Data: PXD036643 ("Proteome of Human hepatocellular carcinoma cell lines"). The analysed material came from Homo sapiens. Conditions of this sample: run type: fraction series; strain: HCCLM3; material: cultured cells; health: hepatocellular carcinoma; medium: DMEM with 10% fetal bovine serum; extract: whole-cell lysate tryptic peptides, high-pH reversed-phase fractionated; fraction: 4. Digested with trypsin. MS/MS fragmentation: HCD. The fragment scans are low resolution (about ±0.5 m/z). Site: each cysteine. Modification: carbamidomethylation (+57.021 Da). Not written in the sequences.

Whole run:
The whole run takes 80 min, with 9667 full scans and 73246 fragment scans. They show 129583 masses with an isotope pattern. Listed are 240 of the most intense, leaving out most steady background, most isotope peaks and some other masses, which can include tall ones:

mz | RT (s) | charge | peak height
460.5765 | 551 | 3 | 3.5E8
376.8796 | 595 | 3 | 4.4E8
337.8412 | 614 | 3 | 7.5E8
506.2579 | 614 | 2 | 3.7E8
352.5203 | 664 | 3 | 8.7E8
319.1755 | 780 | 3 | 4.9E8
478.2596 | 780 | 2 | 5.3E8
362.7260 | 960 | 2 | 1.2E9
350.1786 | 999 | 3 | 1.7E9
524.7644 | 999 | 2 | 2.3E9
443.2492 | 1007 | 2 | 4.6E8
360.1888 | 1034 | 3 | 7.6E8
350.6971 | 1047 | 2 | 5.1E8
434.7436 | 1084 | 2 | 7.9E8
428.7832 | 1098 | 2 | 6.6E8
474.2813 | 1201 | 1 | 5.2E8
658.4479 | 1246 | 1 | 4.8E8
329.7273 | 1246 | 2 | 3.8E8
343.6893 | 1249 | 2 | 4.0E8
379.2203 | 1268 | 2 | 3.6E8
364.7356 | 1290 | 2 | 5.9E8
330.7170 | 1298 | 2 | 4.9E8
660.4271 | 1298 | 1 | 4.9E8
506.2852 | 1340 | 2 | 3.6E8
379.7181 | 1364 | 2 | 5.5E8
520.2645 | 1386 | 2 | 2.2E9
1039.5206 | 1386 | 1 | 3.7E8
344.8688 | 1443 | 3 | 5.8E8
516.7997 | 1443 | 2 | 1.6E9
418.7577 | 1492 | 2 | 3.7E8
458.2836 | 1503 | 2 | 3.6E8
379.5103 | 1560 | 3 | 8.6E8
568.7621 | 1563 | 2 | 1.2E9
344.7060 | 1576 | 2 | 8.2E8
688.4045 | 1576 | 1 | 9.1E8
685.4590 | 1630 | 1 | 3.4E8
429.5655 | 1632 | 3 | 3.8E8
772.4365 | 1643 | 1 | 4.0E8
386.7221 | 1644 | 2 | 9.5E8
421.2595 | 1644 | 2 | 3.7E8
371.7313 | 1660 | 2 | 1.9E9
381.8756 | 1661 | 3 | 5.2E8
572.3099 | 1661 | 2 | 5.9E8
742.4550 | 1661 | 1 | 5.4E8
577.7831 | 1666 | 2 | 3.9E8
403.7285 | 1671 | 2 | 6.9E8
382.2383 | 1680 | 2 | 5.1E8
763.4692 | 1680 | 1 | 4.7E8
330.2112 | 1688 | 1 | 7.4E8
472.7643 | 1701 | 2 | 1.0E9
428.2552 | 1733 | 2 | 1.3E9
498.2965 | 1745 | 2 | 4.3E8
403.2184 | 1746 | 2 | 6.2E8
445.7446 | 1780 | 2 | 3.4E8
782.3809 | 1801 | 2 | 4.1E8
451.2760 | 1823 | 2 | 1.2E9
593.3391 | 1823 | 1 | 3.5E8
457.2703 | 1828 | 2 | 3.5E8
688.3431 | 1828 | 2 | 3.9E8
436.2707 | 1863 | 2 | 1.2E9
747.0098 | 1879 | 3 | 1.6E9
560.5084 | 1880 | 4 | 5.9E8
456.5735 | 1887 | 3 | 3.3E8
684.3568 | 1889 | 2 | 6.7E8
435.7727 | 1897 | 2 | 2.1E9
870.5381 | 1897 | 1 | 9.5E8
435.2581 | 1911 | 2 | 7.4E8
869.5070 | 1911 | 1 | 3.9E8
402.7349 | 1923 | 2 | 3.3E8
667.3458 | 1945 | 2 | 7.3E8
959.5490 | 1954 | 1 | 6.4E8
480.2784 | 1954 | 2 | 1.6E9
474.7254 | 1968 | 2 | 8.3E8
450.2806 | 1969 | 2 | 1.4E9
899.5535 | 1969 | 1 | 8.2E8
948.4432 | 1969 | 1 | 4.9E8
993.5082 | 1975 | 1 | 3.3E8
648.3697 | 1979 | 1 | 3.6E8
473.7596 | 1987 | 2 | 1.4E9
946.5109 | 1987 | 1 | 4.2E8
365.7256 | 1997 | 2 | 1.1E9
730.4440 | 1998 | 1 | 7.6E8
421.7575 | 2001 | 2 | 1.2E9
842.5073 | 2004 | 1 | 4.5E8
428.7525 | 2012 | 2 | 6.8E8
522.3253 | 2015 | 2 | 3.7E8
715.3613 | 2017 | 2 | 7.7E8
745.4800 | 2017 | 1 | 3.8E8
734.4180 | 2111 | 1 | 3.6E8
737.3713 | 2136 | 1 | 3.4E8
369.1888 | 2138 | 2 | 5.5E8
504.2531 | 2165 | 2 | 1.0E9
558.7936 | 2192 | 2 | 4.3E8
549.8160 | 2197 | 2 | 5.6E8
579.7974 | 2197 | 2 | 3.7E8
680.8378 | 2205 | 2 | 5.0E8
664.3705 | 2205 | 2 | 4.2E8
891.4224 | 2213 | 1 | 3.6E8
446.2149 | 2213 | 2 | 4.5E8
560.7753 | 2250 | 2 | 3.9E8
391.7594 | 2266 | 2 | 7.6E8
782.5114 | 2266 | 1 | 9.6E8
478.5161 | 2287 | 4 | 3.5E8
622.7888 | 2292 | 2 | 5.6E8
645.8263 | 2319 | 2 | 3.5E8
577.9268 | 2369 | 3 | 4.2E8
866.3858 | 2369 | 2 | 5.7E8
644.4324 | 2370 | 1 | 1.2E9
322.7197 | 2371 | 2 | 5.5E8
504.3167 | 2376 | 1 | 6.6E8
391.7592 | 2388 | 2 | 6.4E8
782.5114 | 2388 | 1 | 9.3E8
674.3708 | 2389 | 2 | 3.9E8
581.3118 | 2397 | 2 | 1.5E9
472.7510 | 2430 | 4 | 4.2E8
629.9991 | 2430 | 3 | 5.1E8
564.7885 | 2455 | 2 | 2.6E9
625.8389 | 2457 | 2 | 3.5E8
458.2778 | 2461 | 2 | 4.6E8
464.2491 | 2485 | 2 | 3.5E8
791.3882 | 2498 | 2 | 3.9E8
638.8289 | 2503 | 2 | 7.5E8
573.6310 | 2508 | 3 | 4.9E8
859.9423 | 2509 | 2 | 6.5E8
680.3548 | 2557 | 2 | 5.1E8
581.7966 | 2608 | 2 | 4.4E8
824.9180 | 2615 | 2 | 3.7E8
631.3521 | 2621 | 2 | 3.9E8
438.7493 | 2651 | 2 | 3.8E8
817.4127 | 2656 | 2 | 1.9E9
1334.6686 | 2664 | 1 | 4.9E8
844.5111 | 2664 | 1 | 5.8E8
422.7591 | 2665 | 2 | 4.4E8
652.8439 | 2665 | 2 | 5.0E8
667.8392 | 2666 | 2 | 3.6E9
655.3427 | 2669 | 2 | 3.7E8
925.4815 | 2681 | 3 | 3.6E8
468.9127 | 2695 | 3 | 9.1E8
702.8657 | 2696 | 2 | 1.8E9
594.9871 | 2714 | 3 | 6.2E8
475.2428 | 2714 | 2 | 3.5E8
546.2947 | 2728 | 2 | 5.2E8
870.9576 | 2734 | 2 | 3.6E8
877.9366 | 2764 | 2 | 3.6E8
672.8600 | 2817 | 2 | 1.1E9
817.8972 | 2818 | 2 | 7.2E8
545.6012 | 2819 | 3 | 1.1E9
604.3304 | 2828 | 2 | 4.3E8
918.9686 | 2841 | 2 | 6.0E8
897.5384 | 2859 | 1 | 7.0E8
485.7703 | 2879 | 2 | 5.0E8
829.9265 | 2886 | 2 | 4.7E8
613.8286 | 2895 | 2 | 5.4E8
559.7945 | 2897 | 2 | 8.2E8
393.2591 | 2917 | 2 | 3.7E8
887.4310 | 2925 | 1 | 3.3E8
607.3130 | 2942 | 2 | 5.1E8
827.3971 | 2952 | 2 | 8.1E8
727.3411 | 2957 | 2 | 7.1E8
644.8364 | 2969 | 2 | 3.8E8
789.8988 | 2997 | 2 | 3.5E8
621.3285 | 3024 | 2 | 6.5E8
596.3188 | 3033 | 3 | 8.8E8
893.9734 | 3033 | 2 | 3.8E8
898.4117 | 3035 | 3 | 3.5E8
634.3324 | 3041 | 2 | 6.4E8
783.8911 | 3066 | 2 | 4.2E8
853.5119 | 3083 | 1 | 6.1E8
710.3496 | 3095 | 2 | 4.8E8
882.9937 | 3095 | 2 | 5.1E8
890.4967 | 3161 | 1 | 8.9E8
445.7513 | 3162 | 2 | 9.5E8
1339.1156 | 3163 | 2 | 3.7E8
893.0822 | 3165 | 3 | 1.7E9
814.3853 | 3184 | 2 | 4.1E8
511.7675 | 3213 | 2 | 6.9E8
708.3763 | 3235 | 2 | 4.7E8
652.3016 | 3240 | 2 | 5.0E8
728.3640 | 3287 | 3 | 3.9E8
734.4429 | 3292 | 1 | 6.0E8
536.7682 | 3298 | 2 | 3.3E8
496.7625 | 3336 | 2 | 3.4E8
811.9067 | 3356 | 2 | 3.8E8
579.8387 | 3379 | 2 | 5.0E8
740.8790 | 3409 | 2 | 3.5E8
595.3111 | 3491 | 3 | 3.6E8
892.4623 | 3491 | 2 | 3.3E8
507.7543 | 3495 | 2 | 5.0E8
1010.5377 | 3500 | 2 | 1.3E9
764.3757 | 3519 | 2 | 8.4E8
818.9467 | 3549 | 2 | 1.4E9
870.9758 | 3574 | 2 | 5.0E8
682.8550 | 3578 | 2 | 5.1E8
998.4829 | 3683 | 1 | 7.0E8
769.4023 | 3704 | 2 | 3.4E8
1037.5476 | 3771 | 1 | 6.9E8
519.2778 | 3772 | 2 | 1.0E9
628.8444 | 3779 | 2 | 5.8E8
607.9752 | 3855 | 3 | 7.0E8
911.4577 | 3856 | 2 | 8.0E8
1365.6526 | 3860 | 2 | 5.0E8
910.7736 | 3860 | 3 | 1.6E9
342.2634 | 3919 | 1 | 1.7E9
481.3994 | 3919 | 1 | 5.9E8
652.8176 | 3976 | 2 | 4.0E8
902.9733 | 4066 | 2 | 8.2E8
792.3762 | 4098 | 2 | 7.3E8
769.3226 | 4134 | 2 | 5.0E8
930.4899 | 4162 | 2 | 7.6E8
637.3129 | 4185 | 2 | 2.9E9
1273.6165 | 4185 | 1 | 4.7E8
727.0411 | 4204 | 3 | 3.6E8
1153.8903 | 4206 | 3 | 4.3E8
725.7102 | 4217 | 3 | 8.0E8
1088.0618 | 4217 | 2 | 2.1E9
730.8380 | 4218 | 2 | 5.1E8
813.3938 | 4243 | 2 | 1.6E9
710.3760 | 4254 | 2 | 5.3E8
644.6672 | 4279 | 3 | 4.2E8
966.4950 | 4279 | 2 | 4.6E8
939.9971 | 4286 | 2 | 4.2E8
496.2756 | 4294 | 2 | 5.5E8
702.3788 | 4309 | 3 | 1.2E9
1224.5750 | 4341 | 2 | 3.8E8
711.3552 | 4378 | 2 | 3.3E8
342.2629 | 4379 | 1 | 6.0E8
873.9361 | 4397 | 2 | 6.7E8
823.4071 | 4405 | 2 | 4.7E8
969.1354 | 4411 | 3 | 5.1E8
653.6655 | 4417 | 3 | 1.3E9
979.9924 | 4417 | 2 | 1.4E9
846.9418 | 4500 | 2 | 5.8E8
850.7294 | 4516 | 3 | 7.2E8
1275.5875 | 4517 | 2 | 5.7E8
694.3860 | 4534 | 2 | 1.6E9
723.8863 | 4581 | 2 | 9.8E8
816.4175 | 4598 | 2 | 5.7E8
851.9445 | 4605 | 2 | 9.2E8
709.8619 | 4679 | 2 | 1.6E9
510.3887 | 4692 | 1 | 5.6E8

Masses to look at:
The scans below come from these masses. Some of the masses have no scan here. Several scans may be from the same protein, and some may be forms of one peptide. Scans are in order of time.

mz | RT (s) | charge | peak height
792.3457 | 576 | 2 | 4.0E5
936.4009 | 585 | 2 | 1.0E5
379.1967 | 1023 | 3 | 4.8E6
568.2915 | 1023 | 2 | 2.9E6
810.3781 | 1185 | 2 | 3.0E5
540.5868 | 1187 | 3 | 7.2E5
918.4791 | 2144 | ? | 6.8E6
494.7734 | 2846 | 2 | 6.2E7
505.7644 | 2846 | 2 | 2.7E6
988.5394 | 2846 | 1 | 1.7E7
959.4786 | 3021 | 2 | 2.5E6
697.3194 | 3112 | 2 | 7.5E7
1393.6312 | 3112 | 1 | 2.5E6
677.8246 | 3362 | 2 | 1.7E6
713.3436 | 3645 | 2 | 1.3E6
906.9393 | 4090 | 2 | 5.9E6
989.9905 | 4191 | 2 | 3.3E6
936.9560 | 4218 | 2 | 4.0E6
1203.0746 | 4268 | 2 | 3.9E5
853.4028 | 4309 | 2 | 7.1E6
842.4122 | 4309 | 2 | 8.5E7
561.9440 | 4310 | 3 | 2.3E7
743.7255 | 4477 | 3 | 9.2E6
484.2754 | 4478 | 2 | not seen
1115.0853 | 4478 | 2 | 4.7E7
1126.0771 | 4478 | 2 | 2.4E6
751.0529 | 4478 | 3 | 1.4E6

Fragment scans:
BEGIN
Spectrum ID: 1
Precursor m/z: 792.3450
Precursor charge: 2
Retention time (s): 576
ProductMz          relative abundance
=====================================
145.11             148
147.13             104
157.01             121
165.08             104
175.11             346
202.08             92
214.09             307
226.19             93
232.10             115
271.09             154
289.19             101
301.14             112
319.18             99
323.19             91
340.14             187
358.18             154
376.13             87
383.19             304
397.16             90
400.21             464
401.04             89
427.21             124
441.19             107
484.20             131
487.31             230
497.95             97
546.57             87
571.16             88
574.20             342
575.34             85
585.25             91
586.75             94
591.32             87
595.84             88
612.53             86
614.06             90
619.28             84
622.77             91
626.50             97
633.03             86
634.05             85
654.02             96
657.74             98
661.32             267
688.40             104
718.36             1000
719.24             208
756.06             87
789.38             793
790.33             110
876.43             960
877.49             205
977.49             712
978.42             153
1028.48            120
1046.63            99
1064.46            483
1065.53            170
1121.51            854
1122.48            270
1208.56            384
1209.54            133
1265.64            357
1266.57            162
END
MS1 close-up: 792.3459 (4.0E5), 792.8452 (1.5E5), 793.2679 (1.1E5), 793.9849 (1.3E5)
Proposed peptides:
  SSGSGSGSTSAGSSSPGAR (99%)
Fragment ions:
147.13 → a2
157.01 → b2-18
175.11 → y1 or b2
214.09 → b3-18
232.10 → b3
301.14 → b4-18
319.18 → b4
358.18 → b5-18
376.13 → b5
383.19 → y4-17
400.21 → y4
401.04 → y4 M+1
487.31 → y5
574.20 → y6
575.34 → y6 M+1
661.32 → y7
718.36 → y8
719.24 → y8 M+1
789.38 → y9
790.33 → y9 M+1
876.43 → y10
877.49 → y10 M+1
977.49 → y11
978.42 → y11 M+1
1064.46 → y12
1065.53 → y12 M+1
1121.51 → y13
1122.48 → y13 M+1
1208.56 → y14
1209.54 → y14 M+1
1265.64 → y15
1266.57 → y15 M+1

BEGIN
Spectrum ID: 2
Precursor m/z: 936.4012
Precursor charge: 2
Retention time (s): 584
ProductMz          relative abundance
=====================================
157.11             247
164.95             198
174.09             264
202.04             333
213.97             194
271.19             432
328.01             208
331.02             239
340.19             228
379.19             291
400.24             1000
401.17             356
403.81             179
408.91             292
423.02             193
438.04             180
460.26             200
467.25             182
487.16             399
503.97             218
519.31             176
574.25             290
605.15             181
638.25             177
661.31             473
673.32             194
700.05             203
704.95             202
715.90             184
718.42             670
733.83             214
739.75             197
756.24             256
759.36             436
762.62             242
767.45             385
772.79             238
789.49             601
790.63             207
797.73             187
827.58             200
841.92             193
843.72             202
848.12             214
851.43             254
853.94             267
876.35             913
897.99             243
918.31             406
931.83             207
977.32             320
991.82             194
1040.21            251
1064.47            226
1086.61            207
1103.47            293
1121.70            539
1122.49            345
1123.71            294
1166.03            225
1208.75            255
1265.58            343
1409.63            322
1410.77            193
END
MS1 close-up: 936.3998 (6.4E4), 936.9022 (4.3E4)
Relative to scan 1, this peptide measures about 288.11 Da heavier. Shared peaks include that scan's y7, y8, y9, y10, y11, y12, y13 and y15.
Proposed peptides:
  NSSSSGSGSGSTSAGSSSPGAR (99%)
Fragment ions:
157.11 → y1-18
174.09 → a2
202.04 → b2
271.19 → b3-18
400.24 → y4
401.17 → y4 M+1
487.16 → y5
574.25 → y6
661.31 → y7
718.42 → y8
789.49 → y9
790.63 → y9 M+1
876.35 → y10
977.32 → y11
1064.47 → y12
1103.47 → y13-18
1121.70 → y13
1265.58 → y15
1409.63 → y17
1410.77 → y17 M+1

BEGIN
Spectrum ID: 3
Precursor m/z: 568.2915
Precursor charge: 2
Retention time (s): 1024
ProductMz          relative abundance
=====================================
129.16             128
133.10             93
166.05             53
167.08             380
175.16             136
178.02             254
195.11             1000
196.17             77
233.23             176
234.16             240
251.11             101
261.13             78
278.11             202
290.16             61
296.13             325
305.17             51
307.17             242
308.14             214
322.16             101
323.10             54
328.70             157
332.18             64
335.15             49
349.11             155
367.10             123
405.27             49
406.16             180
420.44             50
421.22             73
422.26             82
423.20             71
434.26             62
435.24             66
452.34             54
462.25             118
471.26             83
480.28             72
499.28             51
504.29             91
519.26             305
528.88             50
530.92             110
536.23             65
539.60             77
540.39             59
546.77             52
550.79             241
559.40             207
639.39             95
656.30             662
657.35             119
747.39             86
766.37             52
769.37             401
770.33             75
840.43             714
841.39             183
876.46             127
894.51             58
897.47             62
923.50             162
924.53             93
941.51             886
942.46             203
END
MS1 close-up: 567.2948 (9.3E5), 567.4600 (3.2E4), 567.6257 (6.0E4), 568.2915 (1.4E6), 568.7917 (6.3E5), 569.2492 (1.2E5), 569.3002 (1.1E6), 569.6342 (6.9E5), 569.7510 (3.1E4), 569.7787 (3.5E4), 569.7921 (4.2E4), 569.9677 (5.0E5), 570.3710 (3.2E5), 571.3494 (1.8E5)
Proposed peptides:
  GHTALHLACR (99%)
Fragment ions:
167.08 → a2
175.16 → y1
195.11 → b2
278.11 → b3-18
296.13 → b3
328.70 → y5^2
335.15 → y2
349.11 → b4-18
367.10 → b4
406.16 → y3
452.34 → a5
462.25 → b5-18
471.26 → y8^2
480.28 → b5
519.26 → y4
530.92 → y9-18^2
559.40 → precursor-18^2
656.30 → y5
657.35 → y5 M+1
769.37 → y6
770.33 → y6 M+1
840.43 → y7
841.39 → y7 M+1
923.50 → y8-18
924.53 → y8-18 M+1
941.51 → y8
942.46 → y8 M+1

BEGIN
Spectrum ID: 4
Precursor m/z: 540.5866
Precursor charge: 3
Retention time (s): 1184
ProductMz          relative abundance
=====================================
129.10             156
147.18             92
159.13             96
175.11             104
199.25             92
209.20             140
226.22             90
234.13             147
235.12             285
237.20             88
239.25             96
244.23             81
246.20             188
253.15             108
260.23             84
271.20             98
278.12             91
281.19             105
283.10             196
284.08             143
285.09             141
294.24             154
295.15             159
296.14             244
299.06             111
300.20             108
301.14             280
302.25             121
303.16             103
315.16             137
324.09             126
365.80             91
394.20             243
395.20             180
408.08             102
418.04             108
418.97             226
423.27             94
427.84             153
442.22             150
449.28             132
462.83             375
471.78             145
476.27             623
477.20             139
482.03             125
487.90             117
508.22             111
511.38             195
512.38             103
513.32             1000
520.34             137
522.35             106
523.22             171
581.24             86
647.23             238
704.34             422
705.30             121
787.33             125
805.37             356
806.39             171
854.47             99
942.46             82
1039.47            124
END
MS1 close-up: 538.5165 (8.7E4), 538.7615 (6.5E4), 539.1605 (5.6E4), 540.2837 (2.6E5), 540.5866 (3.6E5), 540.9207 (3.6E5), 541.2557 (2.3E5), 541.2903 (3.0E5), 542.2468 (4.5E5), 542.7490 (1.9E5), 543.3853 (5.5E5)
Proposed peptides:
  GTHVWPHTGPTNCR (99%)
Fragment ions:
159.13 → imm W
175.11 → y1
278.12 → b3-18
296.14 → b3
449.28 → y3
462.83 → y8-18^2
471.78 → y8^2
520.34 → y9^2
581.24 → b5
647.23 → y5
704.34 → y6
705.30 → y6 M+1
805.37 → y7
806.39 → y7 M+1
942.46 → y8
1039.47 → y9

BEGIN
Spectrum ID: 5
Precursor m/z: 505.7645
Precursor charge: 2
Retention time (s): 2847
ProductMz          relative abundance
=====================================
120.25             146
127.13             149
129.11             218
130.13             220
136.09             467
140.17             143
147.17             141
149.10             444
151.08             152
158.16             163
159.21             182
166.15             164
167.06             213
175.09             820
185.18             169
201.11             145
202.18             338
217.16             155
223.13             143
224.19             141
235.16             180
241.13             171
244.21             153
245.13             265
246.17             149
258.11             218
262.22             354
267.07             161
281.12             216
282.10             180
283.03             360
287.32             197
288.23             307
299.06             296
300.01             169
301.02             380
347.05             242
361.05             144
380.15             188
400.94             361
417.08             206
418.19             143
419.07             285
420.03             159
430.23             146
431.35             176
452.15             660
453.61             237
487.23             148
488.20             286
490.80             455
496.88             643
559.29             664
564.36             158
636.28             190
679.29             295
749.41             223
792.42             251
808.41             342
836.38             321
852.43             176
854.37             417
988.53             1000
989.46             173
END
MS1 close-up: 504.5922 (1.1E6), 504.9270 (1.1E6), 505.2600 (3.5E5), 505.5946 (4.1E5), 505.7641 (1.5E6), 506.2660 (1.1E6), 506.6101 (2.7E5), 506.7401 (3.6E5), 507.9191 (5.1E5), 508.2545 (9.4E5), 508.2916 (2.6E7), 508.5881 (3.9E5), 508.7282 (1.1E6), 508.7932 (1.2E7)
Proposed peptides:
  SNIDALLSR with a sodium ion in place of a proton (+21.982 Da); the site is not settled (90%)
Fragment ions:
175.09 → y1
202.18 → b2
245.13 → y2-17 or y4^2
262.22 → y2
452.15 → b4
488.20 → y4
496.88 → precursor-18^2
559.29 → y5
636.28 → b6
679.29 → y6-17
749.41 → b7
792.42 → y7-17
836.38 → b8

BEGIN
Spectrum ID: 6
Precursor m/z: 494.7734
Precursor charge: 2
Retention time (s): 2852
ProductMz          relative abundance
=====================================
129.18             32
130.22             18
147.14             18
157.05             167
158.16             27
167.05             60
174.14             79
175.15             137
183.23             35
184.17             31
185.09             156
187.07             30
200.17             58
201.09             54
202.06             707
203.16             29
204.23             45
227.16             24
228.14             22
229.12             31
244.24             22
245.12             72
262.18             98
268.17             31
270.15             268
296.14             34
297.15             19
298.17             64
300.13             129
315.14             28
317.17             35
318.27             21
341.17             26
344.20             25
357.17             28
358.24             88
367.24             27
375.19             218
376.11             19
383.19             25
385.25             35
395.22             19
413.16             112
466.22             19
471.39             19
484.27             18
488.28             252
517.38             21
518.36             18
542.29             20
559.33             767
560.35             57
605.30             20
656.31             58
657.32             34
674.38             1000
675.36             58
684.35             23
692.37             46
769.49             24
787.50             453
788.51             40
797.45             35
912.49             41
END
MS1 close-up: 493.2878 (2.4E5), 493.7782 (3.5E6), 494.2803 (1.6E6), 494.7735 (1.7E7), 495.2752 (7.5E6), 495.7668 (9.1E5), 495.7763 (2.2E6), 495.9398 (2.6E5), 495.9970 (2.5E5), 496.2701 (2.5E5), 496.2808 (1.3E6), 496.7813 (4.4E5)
Compared with scan 5, this peptide measures about 21.98 Da lighter. Shared peaks include scan 5's b2, y1, y2, y4 and y5.
Proposed peptides:
  SNIDALLSR (99%)
Fragment ions:
157.05 → y1-18
174.14 → a2
175.15 → y1
185.09 → b2-17
202.06 → b2
262.18 → y2
298.17 → b3-17
315.14 → b3
357.17 → y3-18
358.24 → y3-17
375.19 → y3
376.11 → y3 M+1
413.16 → b4-17
488.28 → y4
542.29 → y5-17
559.33 → y5
560.35 → y5 M+1
656.31 → y6-18
674.38 → y6
675.36 → y6 M+1
769.49 → y7-18
787.50 → y7
788.51 → y7 M+1
797.45 → b8-17

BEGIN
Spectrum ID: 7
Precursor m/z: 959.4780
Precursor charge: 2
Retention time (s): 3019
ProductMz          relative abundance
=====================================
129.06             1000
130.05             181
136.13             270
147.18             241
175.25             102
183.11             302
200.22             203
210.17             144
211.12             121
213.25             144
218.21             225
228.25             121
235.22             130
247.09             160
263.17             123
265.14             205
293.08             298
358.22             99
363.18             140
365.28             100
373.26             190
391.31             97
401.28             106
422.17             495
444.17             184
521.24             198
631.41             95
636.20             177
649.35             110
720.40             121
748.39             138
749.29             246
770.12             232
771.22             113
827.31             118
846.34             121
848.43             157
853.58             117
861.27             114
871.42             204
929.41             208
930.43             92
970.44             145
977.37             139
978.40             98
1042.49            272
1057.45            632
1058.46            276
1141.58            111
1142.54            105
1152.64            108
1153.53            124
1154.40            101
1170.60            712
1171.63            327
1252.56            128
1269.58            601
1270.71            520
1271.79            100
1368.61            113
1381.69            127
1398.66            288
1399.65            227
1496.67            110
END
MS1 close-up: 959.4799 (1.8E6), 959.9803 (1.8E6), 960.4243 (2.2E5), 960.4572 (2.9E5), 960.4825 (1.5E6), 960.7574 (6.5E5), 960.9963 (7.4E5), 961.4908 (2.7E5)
Proposed peptides:
  KVYEEVLSVTPNDGFAK plus a sodium ion in place of a proton (+21.982 Da), site not determined (90%)
Fragment ions:
129.06 → y1-18
136.13 → imm Y
147.18 → y1
200.22 → a2
210.17 → b2-18
218.21 → y2
228.25 → b2
363.18 → a3
365.28 → y3
373.26 → b3-18
391.31 → b3
422.17 → y4
649.35 → b5
720.40 → a6
748.39 → b6
871.42 → y8
970.44 → y9
1057.45 → y10
1058.46 → y10 M+1
1153.53 → y11-17
1154.40 → y11-17 M+1
1170.60 → y11
1171.63 → y11 M+1
1252.56 → y12-17
1269.58 → y12
1270.71 → y12 M+1
1398.66 → y13
1399.65 → y13 M+1
1496.67 → b13

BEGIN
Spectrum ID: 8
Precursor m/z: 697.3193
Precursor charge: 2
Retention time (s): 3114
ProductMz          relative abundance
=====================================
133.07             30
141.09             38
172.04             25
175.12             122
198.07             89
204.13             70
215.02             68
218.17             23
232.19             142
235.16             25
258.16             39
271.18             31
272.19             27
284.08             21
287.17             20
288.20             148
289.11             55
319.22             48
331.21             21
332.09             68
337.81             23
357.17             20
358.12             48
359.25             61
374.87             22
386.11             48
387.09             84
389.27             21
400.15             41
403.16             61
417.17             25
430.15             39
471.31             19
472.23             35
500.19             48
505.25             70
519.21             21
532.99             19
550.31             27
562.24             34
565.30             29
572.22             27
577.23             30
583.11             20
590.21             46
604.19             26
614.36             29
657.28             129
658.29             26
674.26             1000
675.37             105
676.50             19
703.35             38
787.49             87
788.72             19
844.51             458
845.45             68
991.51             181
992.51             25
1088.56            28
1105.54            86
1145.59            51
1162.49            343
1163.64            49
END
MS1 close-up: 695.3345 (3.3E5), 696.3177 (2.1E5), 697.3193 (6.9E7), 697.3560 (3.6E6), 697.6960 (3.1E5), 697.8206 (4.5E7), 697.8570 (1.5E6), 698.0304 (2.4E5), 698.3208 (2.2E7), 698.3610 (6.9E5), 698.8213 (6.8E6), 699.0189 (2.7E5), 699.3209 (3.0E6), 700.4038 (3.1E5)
Proposed peptides:
  ACGNFGIPCELR (99%)
Fragment ions:
175.12 → y1
204.13 → a2
232.19 → b2
288.20 → y2
289.11 → b3
386.11 → b4-17
400.15 → y3-17
403.16 → b4
417.17 → y3
550.31 → b5
577.23 → y4
590.21 → b6-17
657.28 → y5-17
658.29 → y5-17 M+1
674.26 → y5
675.37 → y5 M+1
703.35 → b7-17
787.49 → y6
844.51 → y7
845.45 → y7 M+1
991.51 → y8
992.51 → y8 M+1
1105.54 → y9
1145.59 → y10-17
1162.49 → y10
1163.64 → y10 M+1

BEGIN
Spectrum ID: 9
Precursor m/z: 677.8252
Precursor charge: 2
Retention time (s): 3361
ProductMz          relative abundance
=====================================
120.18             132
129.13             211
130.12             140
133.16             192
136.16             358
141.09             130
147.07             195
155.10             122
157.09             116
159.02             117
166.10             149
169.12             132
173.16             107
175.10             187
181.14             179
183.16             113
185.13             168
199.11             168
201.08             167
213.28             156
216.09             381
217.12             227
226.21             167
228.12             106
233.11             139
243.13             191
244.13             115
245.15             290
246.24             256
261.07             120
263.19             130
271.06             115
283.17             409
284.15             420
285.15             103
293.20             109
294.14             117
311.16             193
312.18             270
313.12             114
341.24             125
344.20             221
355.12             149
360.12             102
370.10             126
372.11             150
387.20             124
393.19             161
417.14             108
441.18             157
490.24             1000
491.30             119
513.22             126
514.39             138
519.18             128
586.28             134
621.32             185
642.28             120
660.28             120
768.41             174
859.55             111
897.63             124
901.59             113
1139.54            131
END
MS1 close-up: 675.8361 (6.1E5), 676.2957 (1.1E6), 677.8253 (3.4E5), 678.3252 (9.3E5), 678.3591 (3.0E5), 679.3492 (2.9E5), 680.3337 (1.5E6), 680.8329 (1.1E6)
Proposed peptides:
  SQNQEFMPFVK (99%)
Fragment ions:
120.18 → imm F
129.13 → y1-18
147.07 → y1
199.11 → b2-17
216.09 → b2
228.12 → y2-18
311.16 → y5^2
312.18 → b3-18
393.19 → y3
441.18 → b4-17
490.24 → y4
491.30 → y4 M+1
513.22 → y8^2
621.32 → y5
768.41 → y6
1139.54 → y9

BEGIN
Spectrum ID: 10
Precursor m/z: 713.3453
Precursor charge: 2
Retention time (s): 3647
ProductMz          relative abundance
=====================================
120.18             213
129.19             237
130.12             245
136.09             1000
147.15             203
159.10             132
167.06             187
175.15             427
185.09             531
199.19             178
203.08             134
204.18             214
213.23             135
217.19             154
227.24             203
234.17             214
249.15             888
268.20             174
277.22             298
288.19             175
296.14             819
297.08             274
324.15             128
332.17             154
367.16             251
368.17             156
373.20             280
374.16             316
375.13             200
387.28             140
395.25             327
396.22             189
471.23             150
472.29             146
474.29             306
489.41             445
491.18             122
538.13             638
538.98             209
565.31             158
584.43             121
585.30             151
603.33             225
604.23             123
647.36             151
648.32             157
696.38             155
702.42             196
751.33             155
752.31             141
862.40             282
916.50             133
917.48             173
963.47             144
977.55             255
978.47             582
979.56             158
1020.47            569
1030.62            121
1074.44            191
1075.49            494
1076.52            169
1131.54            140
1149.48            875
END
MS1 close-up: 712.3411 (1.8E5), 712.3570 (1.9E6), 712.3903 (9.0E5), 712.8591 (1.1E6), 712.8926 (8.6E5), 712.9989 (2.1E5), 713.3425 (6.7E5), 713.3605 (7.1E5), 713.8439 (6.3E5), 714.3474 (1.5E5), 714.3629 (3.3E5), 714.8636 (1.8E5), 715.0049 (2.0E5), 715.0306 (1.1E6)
Proposed peptides:
  YLEGTCVEWLR (99%)
Fragment ions:
159.10 → imm W
175.15 → y1
249.15 → a2
277.22 → b2
288.19 → y2
474.29 → y3
585.30 → y4-18
603.33 → y4
702.42 → y5
862.40 → y6
963.47 → y7
1020.47 → y8
1131.54 → y9-18
1149.48 → y9

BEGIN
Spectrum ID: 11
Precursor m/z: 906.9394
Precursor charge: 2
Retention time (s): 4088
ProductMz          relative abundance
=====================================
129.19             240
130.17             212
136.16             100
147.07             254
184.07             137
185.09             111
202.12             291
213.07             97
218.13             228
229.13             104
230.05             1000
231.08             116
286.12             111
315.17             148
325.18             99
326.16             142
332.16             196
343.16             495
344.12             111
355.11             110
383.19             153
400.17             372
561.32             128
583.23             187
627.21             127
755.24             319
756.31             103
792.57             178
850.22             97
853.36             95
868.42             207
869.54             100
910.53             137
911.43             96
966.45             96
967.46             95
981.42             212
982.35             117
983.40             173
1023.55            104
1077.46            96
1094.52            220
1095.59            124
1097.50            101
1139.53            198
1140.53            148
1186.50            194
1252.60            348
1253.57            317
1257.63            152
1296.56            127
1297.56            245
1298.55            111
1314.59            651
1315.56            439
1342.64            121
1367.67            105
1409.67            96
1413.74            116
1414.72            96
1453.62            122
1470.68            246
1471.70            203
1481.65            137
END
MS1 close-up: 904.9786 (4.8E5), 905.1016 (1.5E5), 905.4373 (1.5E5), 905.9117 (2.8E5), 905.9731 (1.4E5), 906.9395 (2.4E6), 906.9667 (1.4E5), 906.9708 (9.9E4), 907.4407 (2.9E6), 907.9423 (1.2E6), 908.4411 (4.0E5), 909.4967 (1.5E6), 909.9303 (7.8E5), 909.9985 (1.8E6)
Proposed peptides:
  NDLGVGYLLIGDNDNAK plus a sodium ion in place of a proton (+21.982 Da), site not determined (90%)
Fragment ions:
136.16 → imm Y
147.07 → y1
202.12 → a2
213.07 → b2-17
218.13 → y2
230.05 → b2
315.17 → a3 or y3-17
325.18 → b3-18
326.16 → b3-17
332.16 → y3
343.16 → b3
383.19 → b4-17
400.17 → b4
561.32 → y5
755.24 → y7
756.31 → y7 M+1
792.57 → y15^2
868.42 → y8
869.54 → y8 M+1
981.42 → y9
982.35 → y9 M+1
1077.46 → y10-17
1094.52 → y10
1095.59 → y10 M+1
1097.50 → b11-18
1252.60 → b12
1253.57 → b12 M+1
1257.63 → y11
1296.56 → y12-18
1297.56 → y12-17
1298.55 → y12-17 M+1
1314.59 → y12
1315.56 → y12 M+1
1413.74 → y13
1414.72 → y13 M+1
1470.68 → y14
1471.70 → y14 M+1
1481.65 → b14

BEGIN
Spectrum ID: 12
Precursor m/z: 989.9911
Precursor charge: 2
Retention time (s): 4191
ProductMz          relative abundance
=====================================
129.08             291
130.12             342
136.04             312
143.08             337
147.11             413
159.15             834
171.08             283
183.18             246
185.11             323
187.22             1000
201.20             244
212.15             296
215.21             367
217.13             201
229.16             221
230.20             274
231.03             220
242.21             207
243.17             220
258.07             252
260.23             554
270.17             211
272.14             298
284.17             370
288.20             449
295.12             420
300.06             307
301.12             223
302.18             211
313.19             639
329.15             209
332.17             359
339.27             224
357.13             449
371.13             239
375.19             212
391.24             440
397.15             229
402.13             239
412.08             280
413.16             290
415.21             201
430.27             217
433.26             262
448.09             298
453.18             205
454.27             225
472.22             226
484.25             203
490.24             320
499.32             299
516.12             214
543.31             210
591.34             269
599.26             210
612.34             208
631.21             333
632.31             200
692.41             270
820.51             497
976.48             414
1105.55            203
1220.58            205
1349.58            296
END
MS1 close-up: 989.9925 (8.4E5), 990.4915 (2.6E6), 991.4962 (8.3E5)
Proposed peptides:
  AASTWLEDEGVGATTVMLK (99%)
Fragment ions:
129.08 → y1-18
130.12 → y1-17
143.08 → b2
147.11 → y1
159.15 → imm W
212.15 → b3-18
230.20 → b3
242.21 → y2-18
243.17 → y2-17
260.23 → y2
313.19 → b4-18
391.24 → y3
472.22 → y4-18
490.24 → y4
499.32 → b5-18
591.34 → y5
612.34 → b6-18
692.41 → y6
820.51 → y8
976.48 → y10
1105.55 → y11
1220.58 → y12
1349.58 → y13

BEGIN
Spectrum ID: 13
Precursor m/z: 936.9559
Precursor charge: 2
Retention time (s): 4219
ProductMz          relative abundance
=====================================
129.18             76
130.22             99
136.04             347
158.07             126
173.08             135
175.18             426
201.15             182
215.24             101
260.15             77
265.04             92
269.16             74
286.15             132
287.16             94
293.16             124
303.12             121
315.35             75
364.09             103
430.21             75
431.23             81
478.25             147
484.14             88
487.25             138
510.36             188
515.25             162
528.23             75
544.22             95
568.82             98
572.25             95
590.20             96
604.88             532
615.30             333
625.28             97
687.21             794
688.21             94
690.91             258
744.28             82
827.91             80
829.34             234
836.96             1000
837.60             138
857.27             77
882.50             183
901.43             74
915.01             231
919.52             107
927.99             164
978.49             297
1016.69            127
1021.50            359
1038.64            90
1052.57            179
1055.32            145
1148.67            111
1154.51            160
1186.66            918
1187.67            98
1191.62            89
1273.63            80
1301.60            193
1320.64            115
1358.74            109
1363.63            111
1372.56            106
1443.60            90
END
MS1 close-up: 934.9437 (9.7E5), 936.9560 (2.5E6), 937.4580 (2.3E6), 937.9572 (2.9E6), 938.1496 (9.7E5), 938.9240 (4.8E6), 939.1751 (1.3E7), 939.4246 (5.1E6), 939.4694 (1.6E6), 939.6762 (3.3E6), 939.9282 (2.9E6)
Proposed peptides:
  AEYEGDGIPTVFVAVAGR, carrying a sodium ion in place of a proton (+21.982 Da) at an undetermined site (90%)
Fragment ions:
136.04 → imm Y
158.07 → y1-17
173.08 → a2
175.18 → y1
201.15 → b2
286.15 → y3-17
303.12 → y3
364.09 → b3
487.25 → a4
515.25 → b4
544.22 → a5
572.25 → b5 or y6
687.21 → b6
688.21 → b6 M+1
744.28 → b7
827.91 → y16-18^2
829.34 → a8
836.96 → y16^2
857.27 → b8
919.52 → y9
927.99 → precursor-18^2
1016.69 → y10
1055.32 → b10
1154.51 → b11
1186.66 → y12
1187.67 → y12 M+1
1273.63 → a12
1301.60 → b12 or y13
1358.74 → y14

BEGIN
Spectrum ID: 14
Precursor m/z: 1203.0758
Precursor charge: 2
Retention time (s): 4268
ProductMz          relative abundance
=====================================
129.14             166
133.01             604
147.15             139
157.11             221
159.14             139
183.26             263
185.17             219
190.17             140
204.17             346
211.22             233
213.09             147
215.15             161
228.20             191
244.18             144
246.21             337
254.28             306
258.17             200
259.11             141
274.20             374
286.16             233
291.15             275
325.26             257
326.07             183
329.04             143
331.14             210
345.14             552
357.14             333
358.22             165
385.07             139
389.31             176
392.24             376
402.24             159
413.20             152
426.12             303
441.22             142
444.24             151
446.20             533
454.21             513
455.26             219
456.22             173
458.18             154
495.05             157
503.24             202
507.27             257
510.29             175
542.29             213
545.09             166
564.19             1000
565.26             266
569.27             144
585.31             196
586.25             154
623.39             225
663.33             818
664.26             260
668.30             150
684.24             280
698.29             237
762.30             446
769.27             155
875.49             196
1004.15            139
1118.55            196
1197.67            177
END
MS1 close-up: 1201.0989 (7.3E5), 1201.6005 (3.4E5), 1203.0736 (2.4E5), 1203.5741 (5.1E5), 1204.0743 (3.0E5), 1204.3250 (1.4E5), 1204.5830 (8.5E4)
Proposed peptides:
  AICLGDVDNDTLNELVVGDTSGK (99%)
Fragment ions:
129.14 → y1-18
147.15 → y1
157.11 → a2
185.17 → b2
204.17 → y2
291.15 → y3
345.14 → b3
392.24 → y4
458.18 → b4
507.27 → y5
564.19 → y6
565.26 → y6 M+1
663.33 → y7
664.26 → y7 M+1
762.30 → y8
875.49 → y9
1118.55 → y11

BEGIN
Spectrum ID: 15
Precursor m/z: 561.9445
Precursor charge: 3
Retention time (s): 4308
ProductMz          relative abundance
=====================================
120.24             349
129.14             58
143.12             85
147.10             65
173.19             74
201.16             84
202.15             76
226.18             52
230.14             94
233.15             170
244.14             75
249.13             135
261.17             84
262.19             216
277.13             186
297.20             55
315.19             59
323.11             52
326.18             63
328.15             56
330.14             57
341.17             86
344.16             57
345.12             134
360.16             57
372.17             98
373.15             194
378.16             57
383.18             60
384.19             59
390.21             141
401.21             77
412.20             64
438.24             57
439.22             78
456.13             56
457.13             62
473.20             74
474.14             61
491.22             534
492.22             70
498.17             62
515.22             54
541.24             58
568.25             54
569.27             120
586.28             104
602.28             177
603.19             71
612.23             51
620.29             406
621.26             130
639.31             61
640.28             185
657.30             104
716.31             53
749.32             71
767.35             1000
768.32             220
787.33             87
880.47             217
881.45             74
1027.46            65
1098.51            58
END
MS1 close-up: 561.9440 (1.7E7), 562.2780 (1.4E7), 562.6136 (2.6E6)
Proposed peptides:
  AANSLEAFIFETQDK (99%)
Fragment ions:
120.24 → imm F
143.12 → b2
147.10 → y1
244.14 → y2-18
262.19 → y2
326.18 → b4-18
344.16 → b4
372.17 → y3-18
373.15 → y3-17
390.21 → y3
439.22 → b5-18
457.13 → b5
473.20 → y4-18
491.22 → y4
492.22 → y4 M+1
568.25 → b6-18
569.27 → b6-17
586.28 → b6
602.28 → y5-18
603.19 → y5-18 M+1
620.29 → y5
621.26 → y5 M+1
640.28 → b7-17
657.30 → b7
749.32 → y6-18
767.35 → y6
768.32 → y6 M+1
787.33 → b8-17
880.47 → y7
881.45 → y7 M+1
1027.46 → y8
1098.51 → y9

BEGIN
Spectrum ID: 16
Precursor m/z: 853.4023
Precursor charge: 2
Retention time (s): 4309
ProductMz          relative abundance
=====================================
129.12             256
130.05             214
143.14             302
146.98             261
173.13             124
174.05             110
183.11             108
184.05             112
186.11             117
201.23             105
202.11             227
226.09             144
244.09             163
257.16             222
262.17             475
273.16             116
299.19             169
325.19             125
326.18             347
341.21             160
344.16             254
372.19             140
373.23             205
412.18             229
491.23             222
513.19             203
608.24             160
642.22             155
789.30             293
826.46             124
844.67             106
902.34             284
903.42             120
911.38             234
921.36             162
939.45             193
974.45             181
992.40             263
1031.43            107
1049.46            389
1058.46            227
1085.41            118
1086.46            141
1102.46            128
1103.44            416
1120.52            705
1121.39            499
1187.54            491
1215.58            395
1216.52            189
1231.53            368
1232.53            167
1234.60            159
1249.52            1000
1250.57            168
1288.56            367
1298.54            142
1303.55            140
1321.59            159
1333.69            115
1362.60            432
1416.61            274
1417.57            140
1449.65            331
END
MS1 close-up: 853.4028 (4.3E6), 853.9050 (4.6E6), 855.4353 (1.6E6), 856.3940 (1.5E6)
Relative to scan 15, this peptide measures about 21.98 Da heavier. The peaks in common include that scan's b2, b4, y1, y2 and y4. Shifted by that mass: scan 15's y5 to 642.22, y6 to 789.30, y7 to 902.34, y8 to 1049.46, y9 to 1120.52.
Proposed peptides:
  AANSLEAFIFETQDK + a sodium ion in place of a proton (+21.982 Da) (site open) (90%)
Fragment ions:
129.12 → y1-18
143.14 → b2
146.98 → y1
244.09 → y2-18
257.16 → b3
262.17 → y2
326.18 → b4-18
344.16 → b4
372.19 → y3-18
373.23 → y3-17
491.23 → y4
642.22 → y5
789.30 → y6
844.67 → precursor-18^2
902.34 → y7
903.42 → y7 M+1
1031.43 → y8-18
1049.46 → y8
1102.46 → y9-18
1103.44 → y9-17
1120.52 → y9
1121.39 → y9 M+1
1215.58 → b11
1216.52 → b11 M+1
1249.52 → y10
1250.57 → y10 M+1
1298.54 → b12-18
1362.60 → y11
1416.61 → a13
1449.65 → y12

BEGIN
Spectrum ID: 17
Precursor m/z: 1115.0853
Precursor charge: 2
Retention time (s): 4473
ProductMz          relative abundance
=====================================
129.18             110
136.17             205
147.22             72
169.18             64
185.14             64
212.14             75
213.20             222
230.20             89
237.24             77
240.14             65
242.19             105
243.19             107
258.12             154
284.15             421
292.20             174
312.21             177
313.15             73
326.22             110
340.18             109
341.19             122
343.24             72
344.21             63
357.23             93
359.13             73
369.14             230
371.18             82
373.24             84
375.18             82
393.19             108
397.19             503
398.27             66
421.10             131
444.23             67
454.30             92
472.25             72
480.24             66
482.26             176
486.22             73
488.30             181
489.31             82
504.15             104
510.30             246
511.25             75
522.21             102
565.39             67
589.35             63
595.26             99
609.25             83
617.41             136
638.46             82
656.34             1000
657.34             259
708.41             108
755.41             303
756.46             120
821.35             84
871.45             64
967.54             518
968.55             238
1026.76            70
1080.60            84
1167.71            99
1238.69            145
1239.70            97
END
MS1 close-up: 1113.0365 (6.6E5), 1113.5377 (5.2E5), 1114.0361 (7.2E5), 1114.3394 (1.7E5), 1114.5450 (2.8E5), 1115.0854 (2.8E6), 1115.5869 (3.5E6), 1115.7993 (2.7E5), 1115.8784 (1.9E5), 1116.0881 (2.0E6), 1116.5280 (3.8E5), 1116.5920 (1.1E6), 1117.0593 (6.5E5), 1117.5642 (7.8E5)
Proposed peptides:
  GAIETYQEVASLPDVPADLLK (98%)
Fragment ions:
129.18 → b2 or y1-18
136.17 → imm Y
147.22 → y1
242.19 → b3
243.19 → y2-17
343.24 → a4
371.18 → b4
373.24 → y3
444.23 → a5
454.30 → b5-18
472.25 → b5
488.30 → y4
617.41 → b6-18
638.46 → y6-18
656.34 → y6
657.34 → y6 M+1
755.41 → y7
756.46 → y7 M+1
967.54 → y9
968.55 → y9 M+1
1080.60 → y10
1167.71 → y11
1238.69 → y12
1239.70 → y12 M+1

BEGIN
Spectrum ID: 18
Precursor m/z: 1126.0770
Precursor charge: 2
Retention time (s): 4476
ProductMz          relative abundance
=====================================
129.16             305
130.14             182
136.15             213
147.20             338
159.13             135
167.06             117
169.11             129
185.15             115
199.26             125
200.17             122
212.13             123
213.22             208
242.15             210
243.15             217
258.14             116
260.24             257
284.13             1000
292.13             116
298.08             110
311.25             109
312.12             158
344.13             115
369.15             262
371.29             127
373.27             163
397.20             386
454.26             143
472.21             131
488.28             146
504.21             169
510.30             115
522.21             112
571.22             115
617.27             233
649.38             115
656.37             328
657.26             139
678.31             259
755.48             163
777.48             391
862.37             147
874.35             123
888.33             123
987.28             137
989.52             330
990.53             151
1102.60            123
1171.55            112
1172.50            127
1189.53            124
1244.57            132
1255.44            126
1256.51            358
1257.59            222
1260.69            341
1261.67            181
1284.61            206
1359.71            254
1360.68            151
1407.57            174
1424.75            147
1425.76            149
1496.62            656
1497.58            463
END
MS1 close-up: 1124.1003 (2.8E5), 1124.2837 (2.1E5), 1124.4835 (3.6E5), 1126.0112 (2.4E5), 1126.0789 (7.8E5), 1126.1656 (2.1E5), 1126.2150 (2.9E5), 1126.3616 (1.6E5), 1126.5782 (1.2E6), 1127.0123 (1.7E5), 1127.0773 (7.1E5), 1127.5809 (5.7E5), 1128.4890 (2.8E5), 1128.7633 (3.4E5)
Relative to scan 17, the neutral mass is about 21.98 Da heavier. The peaks in common include scan 17's b3, b4, b5, y1, y3, y4, y6 and y7. Moved by the same mass: scan 17's y9 to 989.52, y10 to 1102.60, y11 to 1189.53, y12 to 1260.69.
Proposed peptides:
  GAIETYQEVASLPDVPADLLK with a sodium ion in place of a proton (+21.982 Da) (unlocalised) (90%)
Fragment ions:
129.16 → b2
136.15 → imm Y
147.20 → y1
242.15 → b3
243.15 → y2-17
260.24 → y2
371.29 → b4
373.27 → y3
454.26 → b5-18
472.21 → b5
488.28 → y4
617.27 → b6-18
656.37 → y6
657.26 → y6 M+1
755.48 → y7
874.35 → b8-18
989.52 → y9
990.53 → y9 M+1
1102.60 → y10
1189.53 → y11
1244.57 → b12-18
1260.69 → y12
1261.67 → y12 M+1
1359.71 → y13 or b13
1496.62 → b14
1497.58 → b14 M+1

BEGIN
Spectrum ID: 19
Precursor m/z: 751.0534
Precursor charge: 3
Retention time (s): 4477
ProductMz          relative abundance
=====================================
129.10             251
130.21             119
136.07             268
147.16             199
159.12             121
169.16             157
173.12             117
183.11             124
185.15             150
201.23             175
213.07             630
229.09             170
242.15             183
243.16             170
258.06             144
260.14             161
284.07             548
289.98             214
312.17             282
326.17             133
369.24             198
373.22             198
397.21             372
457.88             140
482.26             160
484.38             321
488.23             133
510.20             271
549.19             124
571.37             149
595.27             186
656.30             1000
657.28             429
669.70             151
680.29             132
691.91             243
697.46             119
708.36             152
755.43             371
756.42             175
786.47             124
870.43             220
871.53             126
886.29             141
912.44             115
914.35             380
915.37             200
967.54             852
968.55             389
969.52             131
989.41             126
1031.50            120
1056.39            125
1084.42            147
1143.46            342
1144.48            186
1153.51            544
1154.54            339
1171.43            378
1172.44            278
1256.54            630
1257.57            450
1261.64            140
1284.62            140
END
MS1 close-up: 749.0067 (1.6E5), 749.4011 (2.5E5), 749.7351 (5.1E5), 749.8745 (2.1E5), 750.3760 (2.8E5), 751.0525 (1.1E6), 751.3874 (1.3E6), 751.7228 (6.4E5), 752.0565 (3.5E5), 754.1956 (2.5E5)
The same neutral mass as scan 18, in a different charge state and at about the same time. A modification may sit on another residue here, which would move the fragments between the two sites. Shared peaks include scan 18's b3, y1, y2, y3, y4, y6 and y7.
Proposed peptides:
  GAIETYQEVASLPDVPADLLK with a sodium ion in place of a proton (+21.982 Da) (unlocalised) (90%)
Fragment ions:
129.10 → b2 or y1-18
136.07 → imm Y
147.16 → y1
242.15 → b3
260.14 → y2
373.22 → y3
484.38 → y9^2
488.23 → y4
656.30 → y6
669.70 → y13^2
755.43 → y7
756.42 → y7 M+1
870.43 → y8
871.53 → y8 M+1
914.35 → b8
915.37 → b8 M+1
967.54 → y9
968.55 → y9 M+1
1084.42 → b10
1153.51 → b11-18
1154.54 → b11-18 M+1
1171.43 → b11
1172.44 → b11 M+1
1284.62 → b12

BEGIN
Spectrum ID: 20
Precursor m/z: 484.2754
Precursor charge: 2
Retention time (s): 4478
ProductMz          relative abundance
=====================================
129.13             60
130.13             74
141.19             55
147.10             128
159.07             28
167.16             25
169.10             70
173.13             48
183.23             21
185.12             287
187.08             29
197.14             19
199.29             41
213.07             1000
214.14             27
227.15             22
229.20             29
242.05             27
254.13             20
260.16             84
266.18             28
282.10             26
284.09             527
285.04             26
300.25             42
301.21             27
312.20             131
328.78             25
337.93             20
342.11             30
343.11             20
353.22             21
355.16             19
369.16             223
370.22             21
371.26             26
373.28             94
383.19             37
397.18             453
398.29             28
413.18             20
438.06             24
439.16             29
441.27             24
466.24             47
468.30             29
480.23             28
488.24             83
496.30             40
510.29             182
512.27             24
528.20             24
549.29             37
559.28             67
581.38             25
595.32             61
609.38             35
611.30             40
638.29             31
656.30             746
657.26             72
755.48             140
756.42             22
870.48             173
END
Compared with scan 17, the neutral mass is about 1261.62 Da lighter. The peaks in common include that scan's y1, y3, y4, y6 and y7.
Proposed peptides:
  PDVPADLLK (99%)
Fragment ions:
129.13 → y1-18
130.13 → y1-17
147.10 → y1
185.12 → a2
213.07 → b2
260.16 → y2
284.09 → a3
312.20 → b3
369.16 → y7-18^2
373.28 → y3
480.23 → b5
488.24 → y4
559.28 → y5
595.32 → b6
638.29 → y6-18
656.30 → y6
657.26 → y6 M+1
755.48 → y7
756.42 → y7 M+1
870.48 → y8

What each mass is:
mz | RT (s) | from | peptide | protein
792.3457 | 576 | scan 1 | SSGSGSGSTSAGSSSPGAR | ASPH
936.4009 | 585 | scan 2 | NSSSSGSGSGSTSAGSSSPGAR | ASPH
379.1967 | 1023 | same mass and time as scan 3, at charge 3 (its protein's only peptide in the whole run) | GHTALHLACR | NFKBIB (rests on one peptide)
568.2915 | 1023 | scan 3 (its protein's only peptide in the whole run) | GHTALHLACR | NFKBIB (rests on one peptide)
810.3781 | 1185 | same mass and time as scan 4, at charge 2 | GTHVWPHTGPTNCR | ASPH
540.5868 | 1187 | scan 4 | GTHVWPHTGPTNCR | ASPH
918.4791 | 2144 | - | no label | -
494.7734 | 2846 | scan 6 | SNIDALLSR | RALY
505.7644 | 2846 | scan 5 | SNIDALLSR and a sodium ion in place of a proton (+21.982 Da), position not fixed by the fragments | RALY
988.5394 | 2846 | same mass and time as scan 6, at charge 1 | SNIDALLSR | RALY
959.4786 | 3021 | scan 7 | KVYEEVLSVTPNDGFAK + a sodium ion in place of a proton (+21.982 Da) (site open) | ASPH
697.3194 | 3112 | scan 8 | ACGNFGIPCELR | PAICS
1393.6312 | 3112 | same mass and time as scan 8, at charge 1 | ACGNFGIPCELR | PAICS
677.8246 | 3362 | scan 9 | SQNQEFMPFVK | GARS1
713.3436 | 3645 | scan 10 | YLEGTCVEWLR | HLA-C
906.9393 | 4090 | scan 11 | NDLGVGYLLIGDNDNAK + a sodium ion in place of a proton (+21.982 Da) (site open) | ASPH
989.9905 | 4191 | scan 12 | AASTWLEDEGVGATTVMLK | HYOU1
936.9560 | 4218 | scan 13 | AEYEGDGIPTVFVAVAGR with a sodium ion in place of a proton (+21.982 Da) (unlocalised) | PAICS
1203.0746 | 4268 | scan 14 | AICLGDVDNDTLNELVVGDTSGK | ITFG2
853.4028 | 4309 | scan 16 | AANSLEAFIFETQDK plus a sodium ion in place of a proton (+21.982 Da), site not determined | HYOU1
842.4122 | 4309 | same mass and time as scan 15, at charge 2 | AANSLEAFIFETQDK | HYOU1
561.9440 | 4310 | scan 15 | AANSLEAFIFETQDK | HYOU1
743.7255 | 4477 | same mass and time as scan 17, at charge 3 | GAIETYQEVASLPDVPADLLK | ASPH
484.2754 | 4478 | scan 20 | PDVPADLLK | ASPH
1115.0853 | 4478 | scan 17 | GAIETYQEVASLPDVPADLLK | ASPH
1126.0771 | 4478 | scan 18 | GAIETYQEVASLPDVPADLLK plus a sodium ion in place of a proton (+21.982 Da), site not determined | ASPH
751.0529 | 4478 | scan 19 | GAIETYQEVASLPDVPADLLK + a sodium ion in place of a proton (+21.982 Da) (site open) | ASPH

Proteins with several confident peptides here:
- Scans 1, 2, 4, 7, 11, 17, 18, 19 and 20: 7 peptides of Aspartyl/asparaginyl beta-hydroxylase (ASPH, Q12797). These scans cover residues 12-33, 400-420, 458-491 and 673-686 of its 758 residues.
- Scans 8 and 13: 2 peptides of Bifunctional phosphoribosylaminoimidazole carboxylase/phosphoribosylaminoimidazole succinocarboxamide synthetase (PAICS, P22234). These scans cover residues 287-298 and 314-331 of its 425 residues.
- Scans 12, 15 and 16: 2 peptides of Hypoxia up-regulated protein 1 (HYOU1, Q9Y4L1). These scans cover residues 739-753 and 777-795 of its 999 residues.